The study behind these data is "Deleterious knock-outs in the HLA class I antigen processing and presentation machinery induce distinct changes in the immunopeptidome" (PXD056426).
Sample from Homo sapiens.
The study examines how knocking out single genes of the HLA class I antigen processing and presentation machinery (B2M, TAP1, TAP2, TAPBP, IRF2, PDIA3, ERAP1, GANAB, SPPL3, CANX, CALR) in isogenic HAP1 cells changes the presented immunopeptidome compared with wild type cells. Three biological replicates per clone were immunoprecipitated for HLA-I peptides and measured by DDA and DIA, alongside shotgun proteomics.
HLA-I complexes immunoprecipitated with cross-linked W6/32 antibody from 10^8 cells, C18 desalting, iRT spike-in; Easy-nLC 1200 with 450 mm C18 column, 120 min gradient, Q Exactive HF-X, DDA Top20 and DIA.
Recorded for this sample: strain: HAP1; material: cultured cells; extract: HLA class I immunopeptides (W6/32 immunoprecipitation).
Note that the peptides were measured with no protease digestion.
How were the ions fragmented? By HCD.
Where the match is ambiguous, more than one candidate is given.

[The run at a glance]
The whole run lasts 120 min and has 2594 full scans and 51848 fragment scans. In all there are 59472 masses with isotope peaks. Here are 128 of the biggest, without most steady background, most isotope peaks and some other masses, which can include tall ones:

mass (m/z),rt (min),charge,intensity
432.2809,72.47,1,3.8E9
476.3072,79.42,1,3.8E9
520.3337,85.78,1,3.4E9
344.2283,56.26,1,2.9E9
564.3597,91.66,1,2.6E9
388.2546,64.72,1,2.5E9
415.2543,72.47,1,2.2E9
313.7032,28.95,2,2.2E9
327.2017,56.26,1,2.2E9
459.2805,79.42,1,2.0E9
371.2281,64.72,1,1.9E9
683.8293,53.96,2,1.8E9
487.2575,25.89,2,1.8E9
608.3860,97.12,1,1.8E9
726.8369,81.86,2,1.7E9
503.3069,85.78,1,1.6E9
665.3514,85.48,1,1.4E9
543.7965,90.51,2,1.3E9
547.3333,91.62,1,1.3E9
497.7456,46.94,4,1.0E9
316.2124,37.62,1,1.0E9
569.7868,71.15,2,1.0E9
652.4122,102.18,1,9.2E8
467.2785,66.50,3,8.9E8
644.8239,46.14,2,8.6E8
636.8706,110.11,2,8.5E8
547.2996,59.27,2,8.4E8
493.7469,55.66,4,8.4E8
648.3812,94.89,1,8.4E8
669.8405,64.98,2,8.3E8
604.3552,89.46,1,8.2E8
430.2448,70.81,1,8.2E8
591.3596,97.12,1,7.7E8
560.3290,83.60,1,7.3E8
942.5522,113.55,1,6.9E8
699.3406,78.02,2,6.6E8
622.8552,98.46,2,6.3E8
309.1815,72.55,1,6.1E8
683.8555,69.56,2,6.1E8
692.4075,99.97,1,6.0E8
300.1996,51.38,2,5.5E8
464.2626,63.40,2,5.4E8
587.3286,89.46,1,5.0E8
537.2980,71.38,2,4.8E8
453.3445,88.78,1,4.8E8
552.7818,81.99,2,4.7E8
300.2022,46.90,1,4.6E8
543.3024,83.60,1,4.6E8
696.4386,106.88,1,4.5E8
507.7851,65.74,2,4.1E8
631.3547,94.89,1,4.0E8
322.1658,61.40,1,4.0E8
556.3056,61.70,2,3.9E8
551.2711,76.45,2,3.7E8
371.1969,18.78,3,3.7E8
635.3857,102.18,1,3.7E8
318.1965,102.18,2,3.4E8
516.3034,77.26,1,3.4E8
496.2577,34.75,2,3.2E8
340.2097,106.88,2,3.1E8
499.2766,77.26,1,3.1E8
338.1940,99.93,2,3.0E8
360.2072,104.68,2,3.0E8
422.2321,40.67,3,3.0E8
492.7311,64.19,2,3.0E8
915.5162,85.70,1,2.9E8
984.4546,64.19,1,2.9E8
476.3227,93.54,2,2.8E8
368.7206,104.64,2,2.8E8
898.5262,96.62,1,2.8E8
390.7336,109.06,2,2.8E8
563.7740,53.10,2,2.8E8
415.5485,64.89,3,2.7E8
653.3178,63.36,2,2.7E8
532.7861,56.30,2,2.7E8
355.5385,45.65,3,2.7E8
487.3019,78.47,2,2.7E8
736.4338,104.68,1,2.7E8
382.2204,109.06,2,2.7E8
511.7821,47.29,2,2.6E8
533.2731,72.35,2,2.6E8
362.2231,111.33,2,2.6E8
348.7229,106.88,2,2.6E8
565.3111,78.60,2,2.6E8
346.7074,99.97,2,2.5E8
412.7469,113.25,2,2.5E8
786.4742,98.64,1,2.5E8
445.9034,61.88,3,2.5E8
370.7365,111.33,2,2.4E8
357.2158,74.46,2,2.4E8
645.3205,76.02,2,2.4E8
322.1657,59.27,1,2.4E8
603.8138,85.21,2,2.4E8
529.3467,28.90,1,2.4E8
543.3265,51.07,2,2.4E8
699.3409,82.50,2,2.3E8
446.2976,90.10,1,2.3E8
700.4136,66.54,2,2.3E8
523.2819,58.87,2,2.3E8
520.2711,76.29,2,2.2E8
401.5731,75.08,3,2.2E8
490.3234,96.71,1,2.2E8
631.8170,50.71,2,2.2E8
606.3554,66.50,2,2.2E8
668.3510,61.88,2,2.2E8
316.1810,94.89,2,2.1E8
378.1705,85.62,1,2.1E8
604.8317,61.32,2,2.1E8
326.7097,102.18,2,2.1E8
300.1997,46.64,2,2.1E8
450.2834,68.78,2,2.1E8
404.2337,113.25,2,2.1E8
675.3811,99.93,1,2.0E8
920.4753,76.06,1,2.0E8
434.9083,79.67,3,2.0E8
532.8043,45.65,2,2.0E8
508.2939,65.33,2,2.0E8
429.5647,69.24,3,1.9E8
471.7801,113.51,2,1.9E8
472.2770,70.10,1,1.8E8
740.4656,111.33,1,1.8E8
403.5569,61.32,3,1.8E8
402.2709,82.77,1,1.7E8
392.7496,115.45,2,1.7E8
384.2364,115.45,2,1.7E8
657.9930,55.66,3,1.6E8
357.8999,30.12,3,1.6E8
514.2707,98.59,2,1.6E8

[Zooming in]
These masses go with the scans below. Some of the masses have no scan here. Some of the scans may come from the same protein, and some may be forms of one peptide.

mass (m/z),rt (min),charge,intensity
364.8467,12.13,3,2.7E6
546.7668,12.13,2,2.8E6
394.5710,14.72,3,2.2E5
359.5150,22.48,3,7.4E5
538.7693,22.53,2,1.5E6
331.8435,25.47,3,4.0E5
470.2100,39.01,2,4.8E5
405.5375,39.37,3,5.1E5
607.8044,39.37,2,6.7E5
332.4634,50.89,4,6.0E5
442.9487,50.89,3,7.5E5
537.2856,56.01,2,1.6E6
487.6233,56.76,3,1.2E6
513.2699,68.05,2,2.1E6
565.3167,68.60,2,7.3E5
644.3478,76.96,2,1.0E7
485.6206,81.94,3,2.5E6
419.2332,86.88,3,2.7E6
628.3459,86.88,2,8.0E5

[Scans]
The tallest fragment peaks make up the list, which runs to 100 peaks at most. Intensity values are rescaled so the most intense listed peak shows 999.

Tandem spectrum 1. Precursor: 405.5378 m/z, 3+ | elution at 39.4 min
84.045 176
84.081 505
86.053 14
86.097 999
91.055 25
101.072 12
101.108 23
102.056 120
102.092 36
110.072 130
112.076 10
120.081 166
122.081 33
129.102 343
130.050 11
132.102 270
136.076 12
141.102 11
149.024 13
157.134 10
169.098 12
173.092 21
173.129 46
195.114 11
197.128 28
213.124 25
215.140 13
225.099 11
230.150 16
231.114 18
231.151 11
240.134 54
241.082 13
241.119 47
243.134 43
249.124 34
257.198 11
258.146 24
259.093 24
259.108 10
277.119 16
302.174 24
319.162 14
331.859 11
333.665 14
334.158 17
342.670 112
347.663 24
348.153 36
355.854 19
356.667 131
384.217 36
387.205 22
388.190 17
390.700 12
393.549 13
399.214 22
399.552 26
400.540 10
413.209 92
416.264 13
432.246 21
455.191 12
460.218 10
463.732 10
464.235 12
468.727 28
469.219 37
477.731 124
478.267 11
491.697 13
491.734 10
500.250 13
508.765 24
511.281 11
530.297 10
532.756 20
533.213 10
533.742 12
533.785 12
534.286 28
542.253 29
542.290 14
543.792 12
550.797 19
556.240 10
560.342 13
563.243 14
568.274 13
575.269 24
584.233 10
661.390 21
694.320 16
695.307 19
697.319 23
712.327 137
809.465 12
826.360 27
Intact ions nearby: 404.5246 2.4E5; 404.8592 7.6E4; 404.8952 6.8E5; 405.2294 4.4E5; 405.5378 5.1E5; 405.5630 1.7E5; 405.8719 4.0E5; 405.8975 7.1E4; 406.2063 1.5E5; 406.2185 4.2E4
Possible identities:
* KEETSHIEEL, 0.99
From: Protein zwilch homolog (ZWILCH, Q9H900)
Labelled peaks: 84.045: imm(E-H2O), 84.081: imm(K-NH3), 86.097: imm(L/I), 101.108: a1, 102.056: imm(E), 110.072: imm(H), 132.102: y1, 225.099: SH internal, 230.150: a2, 240.134: b2-H2O, 241.082: EE-H2O internal, 241.119: b2-NH3, 243.134: y2-H2O, 258.146: b2, 259.093: EE internal, 347.663: b6-H2O²⁺, 348.153: b6-NH3²⁺, 356.667: b6²⁺, 413.209: b7²⁺, 455.191: ETSH internal, 468.727: b8-H2O²⁺, 469.219: b8-NH3²⁺, 477.731: b8²⁺, 533.742: b9-NH3²⁺, 542.253: b9²⁺, 575.269: b5, 694.320: b6-H2O, 695.307: b6-NH3, 712.327: b6

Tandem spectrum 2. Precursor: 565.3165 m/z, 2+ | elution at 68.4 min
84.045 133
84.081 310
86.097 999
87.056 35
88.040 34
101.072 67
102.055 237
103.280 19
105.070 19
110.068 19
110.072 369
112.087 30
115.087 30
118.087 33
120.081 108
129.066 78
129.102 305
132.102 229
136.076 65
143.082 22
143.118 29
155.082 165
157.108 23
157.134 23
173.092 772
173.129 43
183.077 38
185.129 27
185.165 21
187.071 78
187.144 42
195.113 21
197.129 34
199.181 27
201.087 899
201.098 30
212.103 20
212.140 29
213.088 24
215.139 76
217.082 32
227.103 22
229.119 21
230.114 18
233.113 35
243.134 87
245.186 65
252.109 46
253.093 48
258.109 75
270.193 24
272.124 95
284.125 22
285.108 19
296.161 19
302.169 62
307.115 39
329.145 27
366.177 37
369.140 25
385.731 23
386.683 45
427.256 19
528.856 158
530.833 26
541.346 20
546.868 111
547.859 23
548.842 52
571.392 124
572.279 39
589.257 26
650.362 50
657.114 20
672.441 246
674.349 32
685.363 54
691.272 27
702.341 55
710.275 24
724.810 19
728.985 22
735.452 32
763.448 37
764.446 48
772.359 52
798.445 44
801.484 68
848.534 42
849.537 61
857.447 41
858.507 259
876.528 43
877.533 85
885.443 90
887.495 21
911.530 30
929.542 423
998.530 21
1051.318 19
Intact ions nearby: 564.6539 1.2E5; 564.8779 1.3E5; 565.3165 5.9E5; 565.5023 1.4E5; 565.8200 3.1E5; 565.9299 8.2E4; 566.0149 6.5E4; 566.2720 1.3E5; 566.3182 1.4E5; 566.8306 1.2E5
Possible identities:
* AEAGETGRIIL, 0.99
From: Probable JmjC domain-containing histone demethylation protein 2C (JMJD1C, Q15652)
Labelled peaks: 84.045: imm(E-H2O), 86.097: imm(L/I), 101.072: AG-CO internal, 102.055: imm(E), 112.087: imm(R-NH3), 129.066: AG internal, 132.102: y1, 173.092: a2, 183.077: b2-H2O, 187.071: GE internal, 201.087: b2, 245.186: y2, 258.109: EAG internal, 270.193: RI internal, 272.124: b3, 329.145: b4, 386.683: b8²⁺, 571.392: y5, 672.441: y6, 772.359: b8, 801.484: y7, 857.447: a9, 858.507: y8, 885.443: b9, 911.530: y9-H2O, 929.542: y9, 998.530: b10

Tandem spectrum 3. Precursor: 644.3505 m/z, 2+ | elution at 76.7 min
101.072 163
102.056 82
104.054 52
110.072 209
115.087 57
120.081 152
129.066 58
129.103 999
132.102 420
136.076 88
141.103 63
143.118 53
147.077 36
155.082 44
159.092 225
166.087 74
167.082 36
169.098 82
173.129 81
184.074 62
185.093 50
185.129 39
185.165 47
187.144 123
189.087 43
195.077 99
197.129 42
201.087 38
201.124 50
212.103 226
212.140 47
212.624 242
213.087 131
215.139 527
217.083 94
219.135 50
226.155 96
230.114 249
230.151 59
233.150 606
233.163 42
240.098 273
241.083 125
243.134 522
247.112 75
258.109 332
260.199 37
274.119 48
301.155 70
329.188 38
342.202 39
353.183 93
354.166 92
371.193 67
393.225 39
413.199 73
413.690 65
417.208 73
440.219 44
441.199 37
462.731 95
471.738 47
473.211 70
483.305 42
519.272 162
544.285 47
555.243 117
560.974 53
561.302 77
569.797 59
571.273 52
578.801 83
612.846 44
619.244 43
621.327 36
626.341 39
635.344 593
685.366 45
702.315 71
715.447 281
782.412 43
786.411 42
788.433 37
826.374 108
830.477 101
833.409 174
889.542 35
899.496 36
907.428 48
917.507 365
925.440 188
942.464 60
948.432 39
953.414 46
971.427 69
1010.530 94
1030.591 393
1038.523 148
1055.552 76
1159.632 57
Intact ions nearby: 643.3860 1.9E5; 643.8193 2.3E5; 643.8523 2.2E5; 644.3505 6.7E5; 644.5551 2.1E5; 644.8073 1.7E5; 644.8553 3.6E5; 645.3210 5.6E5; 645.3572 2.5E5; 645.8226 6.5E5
Possible identities:
* QELSDNRVITL, 0.99
From: Copine-2 (CPNE2, Q96FN4)
Labelled peaks: 101.072: a1, 102.056: imm(E), 132.102: y1, 173.129: LS-CO internal, 201.124: LS internal, 215.139: y2-H2O, 230.114: a2, 233.150: y2, 240.098: b2-H2O, 241.083: b2-NH3, 258.109: b2, 353.183: b3-H2O, 354.166: b3-NH3, 371.193: b3, 413.199: b7-H2O²⁺, 413.690: b7-NH3²⁺, 440.219: b4-H2O, 441.199: b4-NH3, 462.731: b8-H2O²⁺, 471.738: b8²⁺, 473.211: SDNR internal, 483.305: NRVI internal, 519.272: b9-H2O²⁺, 555.243: b5-H2O, 569.797: b10-H2O²⁺, 578.801: b10²⁺, 635.344: prec-H2O²⁺, 715.447: y6, 826.374: b7-NH3, 830.477: y7, 899.496: y8-H2O, 917.507: y8, 925.440: b8-NH3, 942.464: b8, 1030.591: y9, 1038.523: b9-NH3, 1055.552: b9, 1159.632: y10
Likely also present: IEVDPDTKEML/2 at m/z 645.32, with 243.134: b2, 342.202: b3, 621.327: y5, 833.409: y7, 948.432: y8

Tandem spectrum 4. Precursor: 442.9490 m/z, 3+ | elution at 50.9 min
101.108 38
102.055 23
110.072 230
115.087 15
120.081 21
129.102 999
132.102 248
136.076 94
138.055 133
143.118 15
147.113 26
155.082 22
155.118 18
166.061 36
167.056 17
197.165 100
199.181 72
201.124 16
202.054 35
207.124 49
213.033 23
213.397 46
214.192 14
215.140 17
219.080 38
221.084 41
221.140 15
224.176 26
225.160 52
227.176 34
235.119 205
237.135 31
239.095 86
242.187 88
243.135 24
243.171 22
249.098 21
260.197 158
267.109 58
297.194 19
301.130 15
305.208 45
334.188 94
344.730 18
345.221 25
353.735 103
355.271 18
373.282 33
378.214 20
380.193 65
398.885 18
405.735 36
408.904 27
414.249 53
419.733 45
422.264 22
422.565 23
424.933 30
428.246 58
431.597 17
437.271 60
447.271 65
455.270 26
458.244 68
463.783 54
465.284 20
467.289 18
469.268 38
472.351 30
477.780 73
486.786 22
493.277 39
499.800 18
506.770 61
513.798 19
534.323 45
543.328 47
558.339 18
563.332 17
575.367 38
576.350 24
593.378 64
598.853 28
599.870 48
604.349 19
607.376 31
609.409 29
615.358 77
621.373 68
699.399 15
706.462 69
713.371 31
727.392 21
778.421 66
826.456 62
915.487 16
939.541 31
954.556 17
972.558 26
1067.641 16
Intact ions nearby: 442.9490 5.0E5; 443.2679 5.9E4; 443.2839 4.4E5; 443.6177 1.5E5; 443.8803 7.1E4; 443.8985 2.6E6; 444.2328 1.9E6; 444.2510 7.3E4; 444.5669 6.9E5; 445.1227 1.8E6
Possible identities:
* KLIEHPHVLKL, 0.99
From: Serine/threonine-protein kinase BRSK2 (BRSK2, Q8IWQ3) (or a close relative)
Labelled peaks: 101.108: a1, 102.055: imm(E), 110.072: imm(H), 132.102: y1, 214.192: a2, 224.176: b2-H2O, 225.160: b2-NH3, 242.187: b2, 243.171: y2-NH3, 260.197: y2, 305.208: y5²⁺, 334.188: PHV internal, 345.221: y6-NH3²⁺, 353.735: y6²⁺, 355.271: b3, 373.282: y3, 380.193: IEH internal, 419.733: b7-NH3²⁺, 422.264: y7²⁺, 428.246: b7²⁺, 437.271: prec-NH3³⁺, 447.271: PHVL internal, 467.289: b4-NH3, 469.268: b8-NH3²⁺, 472.351: y4, 477.780: b8²⁺, 486.786: y8²⁺, 493.277: LIEH internal, 534.323: b9²⁺, 543.328: y9²⁺, 575.367: PHVLK internal, 593.378: a5, 599.870: y10²⁺, 604.349: b5-NH3, 609.409: y5, 621.373: b5, 706.462: y6, 954.556: b8, 972.558: y8, 1067.641: b9

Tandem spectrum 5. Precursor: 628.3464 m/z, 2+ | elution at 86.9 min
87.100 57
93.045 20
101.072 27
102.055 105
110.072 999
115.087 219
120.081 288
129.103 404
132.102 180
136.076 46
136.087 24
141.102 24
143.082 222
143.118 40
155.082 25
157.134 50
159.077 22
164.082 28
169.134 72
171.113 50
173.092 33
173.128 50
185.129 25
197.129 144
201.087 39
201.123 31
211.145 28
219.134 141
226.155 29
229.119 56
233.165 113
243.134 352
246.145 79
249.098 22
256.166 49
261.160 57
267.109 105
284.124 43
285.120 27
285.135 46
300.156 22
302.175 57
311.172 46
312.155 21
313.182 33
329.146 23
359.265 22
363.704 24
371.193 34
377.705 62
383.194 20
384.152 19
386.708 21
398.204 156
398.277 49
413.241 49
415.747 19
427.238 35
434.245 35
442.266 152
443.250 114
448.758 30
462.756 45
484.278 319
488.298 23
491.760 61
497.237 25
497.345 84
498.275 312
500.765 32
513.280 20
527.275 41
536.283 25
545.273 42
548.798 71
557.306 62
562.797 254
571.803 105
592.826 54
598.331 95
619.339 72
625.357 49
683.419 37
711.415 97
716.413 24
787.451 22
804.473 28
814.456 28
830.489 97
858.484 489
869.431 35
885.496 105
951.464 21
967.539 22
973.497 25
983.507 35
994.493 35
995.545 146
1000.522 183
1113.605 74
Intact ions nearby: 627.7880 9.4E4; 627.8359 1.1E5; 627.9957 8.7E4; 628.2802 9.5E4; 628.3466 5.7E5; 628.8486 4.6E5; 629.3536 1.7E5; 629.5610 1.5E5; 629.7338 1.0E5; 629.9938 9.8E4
Possible identities:
* AAIDARIFHEL, 0.99
From: C-1-tetrahydrofolate synthase, cytoplasmic (MTHFD1, P11586)
Labelled peaks: 102.055: imm(E), 110.072: imm(H), 115.087: a2, 120.081: imm(F), 132.102: y1, 143.082: b2, 157.134: AI-CO internal, 185.129: AI internal, 201.123: ID-CO internal, 229.119: ID internal, 233.165: IF-CO internal, 243.134: y2-H2O, 249.098: HE-H2O internal, 256.166: b3, 261.160: IF internal, 267.109: HE internal, 285.135: FH internal, 300.156: AID internal, 371.193: b4, 398.204: y3, 434.245: y7-H2O²⁺, 443.250: y7²⁺, 488.298: ARIF internal, 491.760: y8-H2O²⁺, 498.275: b9²⁺, 500.765: y8²⁺, 545.273: y4, 548.798: y9-NH3²⁺, 557.306: y9²⁺, 562.797: b10²⁺, 592.826: y10²⁺, 598.331: b6, 619.339: prec-H2O²⁺, 683.419: a7, 711.415: b7, 814.456: y6, 830.489: a8, 858.484: b8, 885.496: y7, 995.545: b9, 1000.522: y8, 1113.605: y9

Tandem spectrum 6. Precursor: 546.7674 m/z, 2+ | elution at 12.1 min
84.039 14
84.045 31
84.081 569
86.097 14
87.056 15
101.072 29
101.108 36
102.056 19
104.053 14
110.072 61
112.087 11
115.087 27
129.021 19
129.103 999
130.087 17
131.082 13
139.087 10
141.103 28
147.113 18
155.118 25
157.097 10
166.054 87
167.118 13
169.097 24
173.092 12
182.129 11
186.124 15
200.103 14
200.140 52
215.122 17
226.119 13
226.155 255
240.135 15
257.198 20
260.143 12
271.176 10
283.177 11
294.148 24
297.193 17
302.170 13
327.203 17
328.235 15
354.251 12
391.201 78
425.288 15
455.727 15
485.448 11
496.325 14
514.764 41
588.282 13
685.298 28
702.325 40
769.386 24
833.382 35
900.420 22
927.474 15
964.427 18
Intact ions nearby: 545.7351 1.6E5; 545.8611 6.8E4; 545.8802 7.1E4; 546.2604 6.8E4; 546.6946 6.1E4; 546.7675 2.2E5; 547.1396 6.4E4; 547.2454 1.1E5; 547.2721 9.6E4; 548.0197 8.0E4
Possible identities:
* KMAQENPKM(+15.99), 0.90
From: Transcription factor SOX-2 (SOX2, P48431) (or a close relative)
Labelled peaks: 84.045: imm(E-H2O), 84.081: imm(K-NH3), 87.056: imm(N), 101.072: imm(Q), 101.108: a1, 102.056: imm(E), 104.053: imm(M), 166.054: y1, 260.143: b2, 294.148: y2, 327.203: y3-CH4SO, 391.201: y3, 455.727: b8-NH3²⁺, 514.764: prec-CH4SO²⁺, 588.282: b5, 685.298: b6-NH3, 702.325: b6, 769.386: y7-CH4SO, 833.382: y7, 900.420: y8-CH4SO, 927.474: b8, 964.427: y8

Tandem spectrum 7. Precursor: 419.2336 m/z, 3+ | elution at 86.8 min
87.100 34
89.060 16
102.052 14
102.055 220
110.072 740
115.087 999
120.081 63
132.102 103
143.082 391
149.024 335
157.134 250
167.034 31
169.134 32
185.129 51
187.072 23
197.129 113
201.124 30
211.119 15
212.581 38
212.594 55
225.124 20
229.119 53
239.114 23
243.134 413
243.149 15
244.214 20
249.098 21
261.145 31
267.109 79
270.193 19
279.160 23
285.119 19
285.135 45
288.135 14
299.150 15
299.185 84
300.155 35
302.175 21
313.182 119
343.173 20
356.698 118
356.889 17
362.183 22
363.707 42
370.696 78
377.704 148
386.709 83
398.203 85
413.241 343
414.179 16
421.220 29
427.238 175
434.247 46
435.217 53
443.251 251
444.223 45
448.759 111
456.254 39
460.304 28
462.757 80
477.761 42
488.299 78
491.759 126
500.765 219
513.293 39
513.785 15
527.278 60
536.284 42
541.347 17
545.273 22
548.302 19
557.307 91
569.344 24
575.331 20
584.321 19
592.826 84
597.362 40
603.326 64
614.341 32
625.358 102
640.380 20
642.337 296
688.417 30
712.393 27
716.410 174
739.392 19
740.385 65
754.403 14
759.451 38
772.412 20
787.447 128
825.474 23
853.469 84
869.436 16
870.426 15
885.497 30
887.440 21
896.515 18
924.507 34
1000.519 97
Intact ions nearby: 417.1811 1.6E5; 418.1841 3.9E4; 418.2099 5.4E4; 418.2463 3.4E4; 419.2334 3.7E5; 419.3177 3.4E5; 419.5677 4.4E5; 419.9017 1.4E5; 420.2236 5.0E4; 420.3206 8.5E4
Same neutral mass as scan 5, in a different charge state and at about the same time. Recurring here: scan 5's y3, y4, y7, y7²⁺, y8, y8²⁺, y9²⁺ and y10²⁺.
Possible identities:
* AAIDARIFHEL, 0.99
From: C-1-tetrahydrofolate synthase, cytoplasmic (MTHFD1, P11586)
Labelled peaks: 102.055: imm(E), 110.072: imm(H), 115.087: a2, 120.081: imm(F), 132.102: y1, 143.082: b2, 157.134: AI-CO internal, 185.129: AI internal, 187.072: DA internal, 201.124: ID-CO internal, 229.119: ID internal, 239.114: HE-CO internal, 243.134: y2-H2O, 249.098: HE-H2O internal, 261.145: y2, 267.109: HE internal, 270.193: RI internal, 285.135: FH internal, 300.155: AID internal, 343.173: DAR internal, 398.203: y3, 414.179: FHE internal, 434.247: y7-H2O²⁺, 443.251: y7²⁺, 456.254: IDAR internal, 488.299: ARIF internal, 491.759: y8-H2O²⁺, 500.765: y8²⁺, 545.273: y4, 548.302: y9-H2O²⁺, 557.307: y9²⁺, 592.826: y10²⁺, 885.497: y7, 1000.519: y8

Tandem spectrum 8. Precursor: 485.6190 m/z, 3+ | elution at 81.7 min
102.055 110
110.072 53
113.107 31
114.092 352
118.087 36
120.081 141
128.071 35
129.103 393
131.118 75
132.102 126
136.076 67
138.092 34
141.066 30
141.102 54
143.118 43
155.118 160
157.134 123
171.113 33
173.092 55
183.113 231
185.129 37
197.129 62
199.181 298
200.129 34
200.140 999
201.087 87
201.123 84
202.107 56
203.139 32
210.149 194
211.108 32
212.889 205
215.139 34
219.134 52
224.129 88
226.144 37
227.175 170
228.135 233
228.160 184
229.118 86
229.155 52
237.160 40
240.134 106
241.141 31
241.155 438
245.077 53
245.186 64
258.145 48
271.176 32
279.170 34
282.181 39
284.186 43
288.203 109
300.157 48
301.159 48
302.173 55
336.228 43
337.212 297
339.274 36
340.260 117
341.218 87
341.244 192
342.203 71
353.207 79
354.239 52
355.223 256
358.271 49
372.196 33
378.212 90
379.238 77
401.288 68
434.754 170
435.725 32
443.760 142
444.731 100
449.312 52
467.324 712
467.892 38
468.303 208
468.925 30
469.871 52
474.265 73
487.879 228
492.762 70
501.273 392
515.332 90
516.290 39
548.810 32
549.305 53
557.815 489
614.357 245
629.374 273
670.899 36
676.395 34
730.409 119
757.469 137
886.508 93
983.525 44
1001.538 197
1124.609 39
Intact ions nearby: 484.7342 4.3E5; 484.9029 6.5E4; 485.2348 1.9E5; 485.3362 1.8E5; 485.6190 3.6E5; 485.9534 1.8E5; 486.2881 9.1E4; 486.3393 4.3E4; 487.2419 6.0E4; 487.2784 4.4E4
Possible identities:
* NLLLDEKNNIRI, 0.99
From: Serine/threonine-protein kinase BRSK2 (BRSK2, Q8IWQ3) (or a close relative)
Labelled peaks: 102.055: imm(E), 114.092: y1-H2O, 132.102: y1, 200.140: a2, 211.108: b2-NH3, 228.135: b2, 271.176: y2-NH3, 288.203: y2, 340.260: LLL internal, 341.218: b3, 342.203: LLD internal, 379.238: y6²⁺, 401.288: y3, 434.754: y7-H2O²⁺, 443.760: y7²⁺, 492.762: y8-NH3²⁺, 501.273: y8²⁺, 515.332: y4, 548.810: y9-H2O²⁺, 549.305: y9-NH3²⁺, 557.815: y9²⁺, 614.357: y10²⁺, 629.374: y5, 670.899: y11²⁺, 757.469: y6, 886.508: y7, 983.525: y8-H2O, 1001.538: y8

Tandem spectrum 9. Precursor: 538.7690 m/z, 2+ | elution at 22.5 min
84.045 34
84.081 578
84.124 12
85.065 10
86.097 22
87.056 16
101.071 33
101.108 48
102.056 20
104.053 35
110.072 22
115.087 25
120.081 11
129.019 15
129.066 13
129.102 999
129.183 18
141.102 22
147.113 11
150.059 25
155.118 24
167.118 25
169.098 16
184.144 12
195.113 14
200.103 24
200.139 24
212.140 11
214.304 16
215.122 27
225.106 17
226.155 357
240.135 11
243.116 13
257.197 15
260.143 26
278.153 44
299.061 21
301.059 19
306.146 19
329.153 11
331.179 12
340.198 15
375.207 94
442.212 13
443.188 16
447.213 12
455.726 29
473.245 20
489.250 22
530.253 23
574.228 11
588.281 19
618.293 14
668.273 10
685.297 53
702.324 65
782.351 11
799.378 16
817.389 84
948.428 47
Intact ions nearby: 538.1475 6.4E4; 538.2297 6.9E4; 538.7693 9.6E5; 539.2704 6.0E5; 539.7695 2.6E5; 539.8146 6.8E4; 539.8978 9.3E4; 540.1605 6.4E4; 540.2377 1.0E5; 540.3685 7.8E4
Compared with scan 6, the neutral mass is about 16.00 Da lighter. Shared peaks include scan 6's b2, b5 and b6. Shifted by that mass: that scan's y1 to 150.059, y2 to 278.153, y3 to 375.207, y7 to 817.389, y8 to 948.428.
Possible identities:
* KMAQENPKM, 0.99
From: Transcription factor SOX-2 (SOX2, P48431) (or a close relative)
Labelled peaks: 84.045: imm(E-H2O), 84.081: imm(K-NH3), 87.056: imm(N), 101.071: imm(Q), 101.108: a1, 102.056: imm(E), 104.053: imm(M), 150.059: y1, 243.116: b2-NH3, 260.143: b2, 278.153: y2, 331.179: b3, 340.198: NPK internal, 375.207: y3, 442.212: b4-NH3, 443.188: AQEN internal, 455.726: b8-NH3²⁺, 489.250: y4, 530.253: prec-NH3²⁺, 588.281: b5, 618.293: y5, 685.297: b6-NH3, 702.324: b6, 782.351: b7-NH3, 799.378: b7, 817.389: y7, 948.428: y8

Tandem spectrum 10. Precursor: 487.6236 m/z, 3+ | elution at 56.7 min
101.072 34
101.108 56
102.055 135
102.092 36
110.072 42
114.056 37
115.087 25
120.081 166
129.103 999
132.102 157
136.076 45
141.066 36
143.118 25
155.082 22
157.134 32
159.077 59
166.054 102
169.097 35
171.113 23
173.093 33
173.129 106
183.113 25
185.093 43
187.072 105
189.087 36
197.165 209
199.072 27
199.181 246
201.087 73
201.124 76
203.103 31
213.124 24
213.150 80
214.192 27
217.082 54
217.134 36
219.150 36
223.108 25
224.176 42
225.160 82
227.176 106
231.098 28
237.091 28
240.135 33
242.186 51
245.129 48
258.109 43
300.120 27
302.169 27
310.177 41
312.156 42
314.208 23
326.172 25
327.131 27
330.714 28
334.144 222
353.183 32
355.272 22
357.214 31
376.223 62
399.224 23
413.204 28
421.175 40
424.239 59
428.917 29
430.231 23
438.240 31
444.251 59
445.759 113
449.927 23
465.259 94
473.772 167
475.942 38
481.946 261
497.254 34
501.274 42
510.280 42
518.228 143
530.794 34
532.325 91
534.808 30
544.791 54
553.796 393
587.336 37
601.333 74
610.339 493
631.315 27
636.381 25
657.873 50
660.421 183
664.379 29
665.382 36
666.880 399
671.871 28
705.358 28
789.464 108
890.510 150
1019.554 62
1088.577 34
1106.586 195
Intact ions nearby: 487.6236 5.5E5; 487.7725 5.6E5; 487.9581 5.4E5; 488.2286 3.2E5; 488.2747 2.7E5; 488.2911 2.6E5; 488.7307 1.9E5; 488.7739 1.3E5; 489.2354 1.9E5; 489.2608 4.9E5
Possible identities:
* KLLSETEKRPFI, 0.99
From: Transcription factor SOX-2 (SOX2, P48431)
Labelled peaks: 101.108: a1, 102.055: imm(E), 120.081: imm(F), 132.102: y1, 173.129: LS-CO internal, 183.113: LS-H2O internal, 189.087: SE-CO internal, 199.072: SE-H2O internal, 199.181: LL-CO internal, 201.124: LS internal, 203.103: ET-CO internal, 214.192: a2, 217.082: SE internal, 217.134: PF-CO internal, 224.176: b2-H2O, 225.160: b2-NH3, 227.176: LL internal, 231.098: ET internal, 242.186: b2, 245.129: PF internal, 314.208: LLS internal, 330.714: y5²⁺, 355.272: b3, 376.223: y3, 445.759: y7²⁺, 481.946: prec-NH3³⁺, 501.274: y8-H2O²⁺, 510.280: y8²⁺, 532.325: y4, 534.808: b9-NH3²⁺, 544.791: y9-H2O²⁺, 553.796: y9²⁺, 601.333: y10-H2O²⁺, 610.339: y10²⁺, 657.873: y11-H2O²⁺, 660.421: y5, 665.382: b11²⁺, 666.880: y11²⁺, 789.464: y6, 890.510: y7, 1019.554: y8, 1088.577: y9-H2O, 1106.586: y9

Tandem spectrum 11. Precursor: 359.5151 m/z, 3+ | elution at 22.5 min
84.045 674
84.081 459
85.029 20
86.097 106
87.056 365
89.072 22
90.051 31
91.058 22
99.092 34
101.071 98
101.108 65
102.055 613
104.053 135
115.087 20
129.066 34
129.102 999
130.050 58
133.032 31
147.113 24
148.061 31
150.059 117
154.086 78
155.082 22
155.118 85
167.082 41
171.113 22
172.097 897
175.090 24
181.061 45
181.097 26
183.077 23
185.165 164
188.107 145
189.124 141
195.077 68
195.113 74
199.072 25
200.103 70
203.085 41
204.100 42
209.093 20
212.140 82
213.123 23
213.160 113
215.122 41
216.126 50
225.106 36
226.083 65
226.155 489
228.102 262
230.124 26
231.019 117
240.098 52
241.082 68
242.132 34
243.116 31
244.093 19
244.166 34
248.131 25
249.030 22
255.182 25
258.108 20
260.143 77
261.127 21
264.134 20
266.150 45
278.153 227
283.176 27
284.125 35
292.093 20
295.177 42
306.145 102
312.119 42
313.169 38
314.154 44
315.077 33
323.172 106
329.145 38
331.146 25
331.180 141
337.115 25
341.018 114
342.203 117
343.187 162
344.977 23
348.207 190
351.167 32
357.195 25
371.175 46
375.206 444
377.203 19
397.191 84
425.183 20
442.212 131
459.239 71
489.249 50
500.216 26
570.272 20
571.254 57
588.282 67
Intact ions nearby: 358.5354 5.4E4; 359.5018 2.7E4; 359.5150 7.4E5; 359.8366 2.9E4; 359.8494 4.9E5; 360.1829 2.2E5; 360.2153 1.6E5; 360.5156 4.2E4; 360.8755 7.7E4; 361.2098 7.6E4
The same neutral mass as scan 9, at another charge and at about the same time. The peaks in common include scan 9's b2, b3, b5, y1, y2, y3 and y4.
Possible identities:
* KMAQENPKM, 0.99
From: Transcription factor SOX-2 (SOX2, P48431) (or a close relative)
Labelled peaks: 84.045: imm(E-H2O), 84.081: imm(K-NH3), 87.056: imm(N), 101.071: imm(Q), 101.108: a1, 102.055: imm(E), 104.053: imm(M), 150.059: y1, 188.107: y3²⁺, 230.124: b4²⁺, 242.132: b2-H2O, 243.116: b2-NH3, 260.143: b2, 261.127: y2-NH3, 278.153: y2, 313.169: b3-H2O, 314.154: b3-NH3, 331.180: b3, 357.195: y3-H2O, 375.206: y3, 442.212: b4-NH3, 459.239: b4, 489.249: y4, 570.272: b5-H2O, 571.254: b5-NH3, 588.282: b5

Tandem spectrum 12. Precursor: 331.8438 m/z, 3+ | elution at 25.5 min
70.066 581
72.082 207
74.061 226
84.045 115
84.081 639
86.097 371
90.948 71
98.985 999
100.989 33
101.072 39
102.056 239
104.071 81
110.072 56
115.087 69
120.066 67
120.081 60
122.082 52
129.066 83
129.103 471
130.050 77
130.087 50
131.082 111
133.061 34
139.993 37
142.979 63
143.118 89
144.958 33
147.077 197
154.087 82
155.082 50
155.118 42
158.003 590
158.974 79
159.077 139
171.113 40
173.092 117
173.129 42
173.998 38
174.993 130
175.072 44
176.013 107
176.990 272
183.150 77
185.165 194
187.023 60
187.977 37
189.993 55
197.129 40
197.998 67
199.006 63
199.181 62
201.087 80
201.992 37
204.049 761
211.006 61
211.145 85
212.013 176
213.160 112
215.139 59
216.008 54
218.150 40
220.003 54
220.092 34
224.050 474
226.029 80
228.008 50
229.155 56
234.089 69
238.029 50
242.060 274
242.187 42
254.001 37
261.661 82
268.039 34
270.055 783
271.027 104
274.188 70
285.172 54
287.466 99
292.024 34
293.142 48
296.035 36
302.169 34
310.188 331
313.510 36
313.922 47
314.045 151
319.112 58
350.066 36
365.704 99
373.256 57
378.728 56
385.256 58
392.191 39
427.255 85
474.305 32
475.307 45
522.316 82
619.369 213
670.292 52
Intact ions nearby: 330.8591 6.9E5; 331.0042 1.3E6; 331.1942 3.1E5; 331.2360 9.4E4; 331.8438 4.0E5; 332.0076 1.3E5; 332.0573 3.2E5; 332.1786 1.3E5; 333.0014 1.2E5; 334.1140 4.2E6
Possible identities:
* SSAEPHRPL, 0.98
From: Probable JmjC domain-containing histone demethylation protein 2C (JMJD1C, Q15652)
Labelled peaks: 70.066: imm(P), 84.045: imm(E-H2O), 86.097: imm(L/I), 102.056: imm(E), 110.072: imm(H), 147.077: a2, 175.072: b2, 211.145: y2-H2O, 229.155: y2, 261.661: y4²⁺, 310.188: y5²⁺, 365.704: y6-H2O²⁺, 385.256: y3, 522.316: y4, 619.369: y5

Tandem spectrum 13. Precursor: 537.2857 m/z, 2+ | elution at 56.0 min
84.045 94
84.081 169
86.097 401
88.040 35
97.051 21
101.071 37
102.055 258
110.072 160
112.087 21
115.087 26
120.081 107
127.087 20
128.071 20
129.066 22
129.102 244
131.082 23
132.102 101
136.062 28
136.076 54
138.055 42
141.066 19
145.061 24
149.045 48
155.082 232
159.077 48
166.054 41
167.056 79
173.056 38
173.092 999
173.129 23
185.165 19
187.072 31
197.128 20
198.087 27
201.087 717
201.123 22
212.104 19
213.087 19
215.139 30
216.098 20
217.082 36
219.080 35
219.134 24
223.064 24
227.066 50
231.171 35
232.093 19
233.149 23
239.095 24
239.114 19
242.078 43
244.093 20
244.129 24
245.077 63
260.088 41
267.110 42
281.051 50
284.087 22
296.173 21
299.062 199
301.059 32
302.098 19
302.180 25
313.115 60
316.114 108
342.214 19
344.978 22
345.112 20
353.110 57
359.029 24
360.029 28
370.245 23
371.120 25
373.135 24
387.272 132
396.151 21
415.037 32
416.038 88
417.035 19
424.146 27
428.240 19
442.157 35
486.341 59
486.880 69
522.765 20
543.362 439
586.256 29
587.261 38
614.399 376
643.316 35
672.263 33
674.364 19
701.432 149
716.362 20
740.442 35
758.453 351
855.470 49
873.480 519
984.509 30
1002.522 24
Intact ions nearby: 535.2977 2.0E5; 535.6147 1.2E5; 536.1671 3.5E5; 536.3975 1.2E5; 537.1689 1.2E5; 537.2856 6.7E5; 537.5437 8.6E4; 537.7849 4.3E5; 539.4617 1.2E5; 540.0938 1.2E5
Possible identities:
* AEDGSAGVRVL, 0.99
From: Zinc finger CCCH-type with G patch domain-containing protein (ZGPAT, Q8N5A5)
Labelled peaks: 84.045: imm(E-H2O), 86.097: imm(L/I), 88.040: imm(D), 101.071: AG-CO internal, 102.055: imm(E), 112.087: imm(R-NH3), 129.066: AG internal, 131.082: SA-CO internal, 132.102: y1, 141.066: SA-H2O internal, 145.061: GS internal, 159.077: SA internal, 173.056: DG internal, 173.092: a2, 198.087: GSA-H2O internal, 201.087: b2, 216.098: GSA internal, 217.082: ED-CO internal, 227.066: ED-H2O internal, 231.171: y2, 242.078: DGS-H2O internal, 245.077: ED internal, 260.088: DGS internal, 284.087: EDG-H2O internal, 302.098: EDG internal, 316.114: b3, 342.214: y7-H2O²⁺, 370.245: y3-NH3, 373.135: b4, 387.272: y3, 428.240: y9-H2O²⁺, 442.157: b5-H2O, 486.341: y4, 543.362: y5, 614.399: y6, 701.432: y7, 740.442: y8-H2O, 758.453: y8, 855.470: y9-H2O, 873.480: y9, 984.509: y10-H2O, 1002.522: y10

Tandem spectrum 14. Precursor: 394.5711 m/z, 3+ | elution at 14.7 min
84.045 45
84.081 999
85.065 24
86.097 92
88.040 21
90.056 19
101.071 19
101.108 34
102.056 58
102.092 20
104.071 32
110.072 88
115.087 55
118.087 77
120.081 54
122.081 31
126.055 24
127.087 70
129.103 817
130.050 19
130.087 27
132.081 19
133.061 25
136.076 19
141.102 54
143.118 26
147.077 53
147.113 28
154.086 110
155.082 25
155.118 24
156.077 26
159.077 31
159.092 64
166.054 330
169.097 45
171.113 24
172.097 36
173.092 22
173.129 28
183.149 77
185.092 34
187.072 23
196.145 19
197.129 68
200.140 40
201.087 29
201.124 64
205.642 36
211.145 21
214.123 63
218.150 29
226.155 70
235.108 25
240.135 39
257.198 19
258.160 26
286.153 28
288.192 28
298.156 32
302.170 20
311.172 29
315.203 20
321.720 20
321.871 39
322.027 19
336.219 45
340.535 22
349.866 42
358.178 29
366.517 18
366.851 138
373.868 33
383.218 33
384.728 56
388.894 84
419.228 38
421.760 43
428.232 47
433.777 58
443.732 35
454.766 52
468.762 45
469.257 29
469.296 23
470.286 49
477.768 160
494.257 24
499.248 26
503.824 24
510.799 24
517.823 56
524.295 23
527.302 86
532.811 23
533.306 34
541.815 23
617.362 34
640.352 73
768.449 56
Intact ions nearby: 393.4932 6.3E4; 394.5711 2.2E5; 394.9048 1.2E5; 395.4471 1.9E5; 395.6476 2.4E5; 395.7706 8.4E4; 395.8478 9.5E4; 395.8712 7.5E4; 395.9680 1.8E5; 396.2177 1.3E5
Possible identities:
* KVWKQRTHV, 0.99
From: NADH dehydrogenase [ubiquinone] 1 alpha subcomplex subunit 6 (NDUFA6, P56556)
Labelled peaks: 84.045: imm(Q-NH3), 84.081: imm(K-NH3), 101.071: imm(Q), 101.108: a1, 110.072: imm(H), 118.087: y1, 159.092: imm(W), 211.145: b2-NH3, 384.728: y6²⁺, 388.894: prec-NH3³⁺, 468.762: y7-H2O²⁺, 469.257: y7-NH3²⁺, 477.768: y7²⁺, 524.295: b8-NH3²⁺, 527.302: y8²⁺, 532.811: b8²⁺, 640.352: y5, 768.449: y6

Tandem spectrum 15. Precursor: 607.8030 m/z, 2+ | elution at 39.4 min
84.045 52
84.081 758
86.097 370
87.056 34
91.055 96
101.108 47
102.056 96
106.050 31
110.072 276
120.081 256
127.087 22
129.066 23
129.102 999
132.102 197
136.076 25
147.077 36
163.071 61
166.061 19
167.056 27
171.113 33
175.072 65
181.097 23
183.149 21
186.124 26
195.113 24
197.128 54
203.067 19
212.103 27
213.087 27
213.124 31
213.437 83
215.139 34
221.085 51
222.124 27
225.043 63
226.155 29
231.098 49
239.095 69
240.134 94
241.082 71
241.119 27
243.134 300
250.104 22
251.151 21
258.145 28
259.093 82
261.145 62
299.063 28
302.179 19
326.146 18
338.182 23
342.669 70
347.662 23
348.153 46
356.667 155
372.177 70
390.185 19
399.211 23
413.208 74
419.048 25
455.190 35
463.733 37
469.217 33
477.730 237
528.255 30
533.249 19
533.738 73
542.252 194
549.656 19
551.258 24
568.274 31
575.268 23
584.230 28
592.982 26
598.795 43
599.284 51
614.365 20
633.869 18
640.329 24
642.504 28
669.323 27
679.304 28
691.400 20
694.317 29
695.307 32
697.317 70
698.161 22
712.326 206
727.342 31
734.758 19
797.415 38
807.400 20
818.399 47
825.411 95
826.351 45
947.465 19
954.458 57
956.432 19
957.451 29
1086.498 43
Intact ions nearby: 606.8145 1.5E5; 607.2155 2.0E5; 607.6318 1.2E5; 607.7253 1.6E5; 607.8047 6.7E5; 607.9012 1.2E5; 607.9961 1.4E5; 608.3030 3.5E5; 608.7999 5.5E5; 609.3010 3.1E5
Same neutral mass as scan 1, in a different charge state and at about the same time. Recurring here: that scan's b2, b5, b6, b6²⁺, b7²⁺, b8²⁺, b9²⁺ and y1.
Possible identities:
* KEETSHIEEL, 0.99
From: Protein zwilch homolog (ZWILCH, Q9H900)
Labelled peaks: 84.045: imm(E-H2O), 84.081: imm(K-NH3), 86.097: imm(L/I), 101.108: a1, 102.056: imm(E), 110.072: imm(H), 132.102: y1, 213.087: ET-H2O internal, 231.098: ET internal, 240.134: b2-H2O, 241.082: EE-H2O internal, 241.119: b2-NH3, 243.134: y2-H2O, 251.151: HI internal, 258.145: b2, 259.093: EE internal, 261.145: y2, 326.146: TSH internal, 338.182: SHI internal, 347.662: b6-H2O²⁺, 348.153: b6-NH3²⁺, 356.667: b6²⁺, 372.177: y3-H2O, 390.185: y3, 413.208: b7²⁺, 455.190: ETSH internal, 469.217: b8-NH3²⁺, 477.730: b8²⁺, 533.249: b9-H2O²⁺, 533.738: b9-NH3²⁺, 542.252: b9²⁺, 575.268: b5, 598.795: prec-H2O²⁺, 599.284: prec-NH3²⁺, 640.329: y5, 694.317: b6-H2O, 695.307: b6-NH3, 712.326: b6, 797.415: a7, 807.400: b7-H2O, 825.411: b7, 954.458: b8, 957.451: y8, 1086.498: y9

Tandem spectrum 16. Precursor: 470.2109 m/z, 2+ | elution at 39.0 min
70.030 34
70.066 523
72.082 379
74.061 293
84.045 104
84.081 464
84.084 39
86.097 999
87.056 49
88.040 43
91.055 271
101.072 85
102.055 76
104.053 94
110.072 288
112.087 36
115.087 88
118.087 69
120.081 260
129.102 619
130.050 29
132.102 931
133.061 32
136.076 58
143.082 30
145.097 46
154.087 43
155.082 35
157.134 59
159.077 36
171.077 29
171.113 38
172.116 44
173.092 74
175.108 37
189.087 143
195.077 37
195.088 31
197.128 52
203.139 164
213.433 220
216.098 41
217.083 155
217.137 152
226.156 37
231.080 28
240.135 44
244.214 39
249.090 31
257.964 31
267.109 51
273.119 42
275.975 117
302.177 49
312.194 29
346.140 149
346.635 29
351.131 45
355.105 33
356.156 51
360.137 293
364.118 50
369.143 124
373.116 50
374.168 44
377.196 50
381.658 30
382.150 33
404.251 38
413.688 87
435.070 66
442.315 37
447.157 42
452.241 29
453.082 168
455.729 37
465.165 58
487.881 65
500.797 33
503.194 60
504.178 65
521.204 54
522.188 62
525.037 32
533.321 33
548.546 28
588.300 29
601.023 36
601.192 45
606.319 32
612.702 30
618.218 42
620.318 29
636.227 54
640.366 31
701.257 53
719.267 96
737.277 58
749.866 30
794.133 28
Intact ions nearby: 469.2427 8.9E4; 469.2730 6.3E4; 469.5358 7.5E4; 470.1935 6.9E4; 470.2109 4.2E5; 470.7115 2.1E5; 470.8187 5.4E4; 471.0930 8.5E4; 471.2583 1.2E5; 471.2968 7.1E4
Possible identities:
* SEM(+15.99)TGNTAL, 0.99
From: A-kinase anchor protein 1, mitochondrial (AKAP1, Q92667)
Labelled peaks: 74.061: imm(T), 84.045: imm(E-H2O), 86.097: imm(L/I), 87.056: imm(N), 102.055: imm(E), 104.053: imm(M), 132.102: y1, 189.087: a2, 203.139: y2, 217.083: b2, 273.119: TGN internal, 364.118: b3, 374.168: TGNT internal, 447.157: b4-H2O, 465.165: b4, 504.178: b5-H2O, 522.188: b5, 618.218: b6-H2O, 636.227: b6, 719.267: b7-H2O, 737.277: b7

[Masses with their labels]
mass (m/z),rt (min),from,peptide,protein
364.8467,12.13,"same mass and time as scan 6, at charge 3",KMAQENPKM(+15.99),SOX2 (or a close relative)
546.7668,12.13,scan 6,KMAQENPKM(+15.99),SOX2 (or a close relative)
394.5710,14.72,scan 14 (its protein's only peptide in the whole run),KVWKQRTHV,NDUFA6 (rests on one peptide)
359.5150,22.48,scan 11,KMAQENPKM,SOX2 (or a close relative)
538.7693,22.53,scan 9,KMAQENPKM,SOX2 (or a close relative)
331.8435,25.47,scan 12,SSAEPHRPL,JMJD1C
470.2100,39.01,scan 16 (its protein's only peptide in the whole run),SEM(+15.99)TGNTAL,AKAP1 (rests on one peptide)
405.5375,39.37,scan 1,KEETSHIEEL,ZWILCH
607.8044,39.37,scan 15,KEETSHIEEL,ZWILCH
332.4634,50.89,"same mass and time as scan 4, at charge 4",KLIEHPHVLKL,BRSK2 (or a close relative)
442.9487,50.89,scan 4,KLIEHPHVLKL,BRSK2 (or a close relative)
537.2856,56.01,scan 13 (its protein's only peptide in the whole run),AEDGSAGVRVL,ZGPAT (rests on one peptide)
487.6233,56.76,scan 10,KLLSETEKRPFI,SOX2
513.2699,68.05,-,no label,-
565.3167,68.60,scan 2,AEAGETGRIIL,JMJD1C
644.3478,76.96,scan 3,QELSDNRVITL,CPNE2
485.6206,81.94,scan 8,NLLLDEKNNIRI,BRSK2 (or a close relative)
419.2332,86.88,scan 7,AAIDARIFHEL,MTHFD1
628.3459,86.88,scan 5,AAIDARIFHEL,MTHFD1

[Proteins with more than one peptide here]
- Scans 2 and 12: 2 peptides of Probable JmjC domain-containing histone demethylation protein 2C (JMJD1C, Q15652). These scans cover residues 928-936 and 1346-1356 of its 2540 residues.
- Scans 4 and 8: 2 peptides of Serine/threonine-protein kinase BRSK2 (BRSK2, Q8IWQ3). These scans cover residues 71-81 and 146-157 of its 736 residues. Each could also come from a close relative.
- Scans 6, 9, 10 and 11: 2 peptides of Transcription factor SOX-2 (SOX2, P48431). These scans cover residues 58-66 and 80-91 of its 317 residues. 1 of the peptides could also come from a close relative.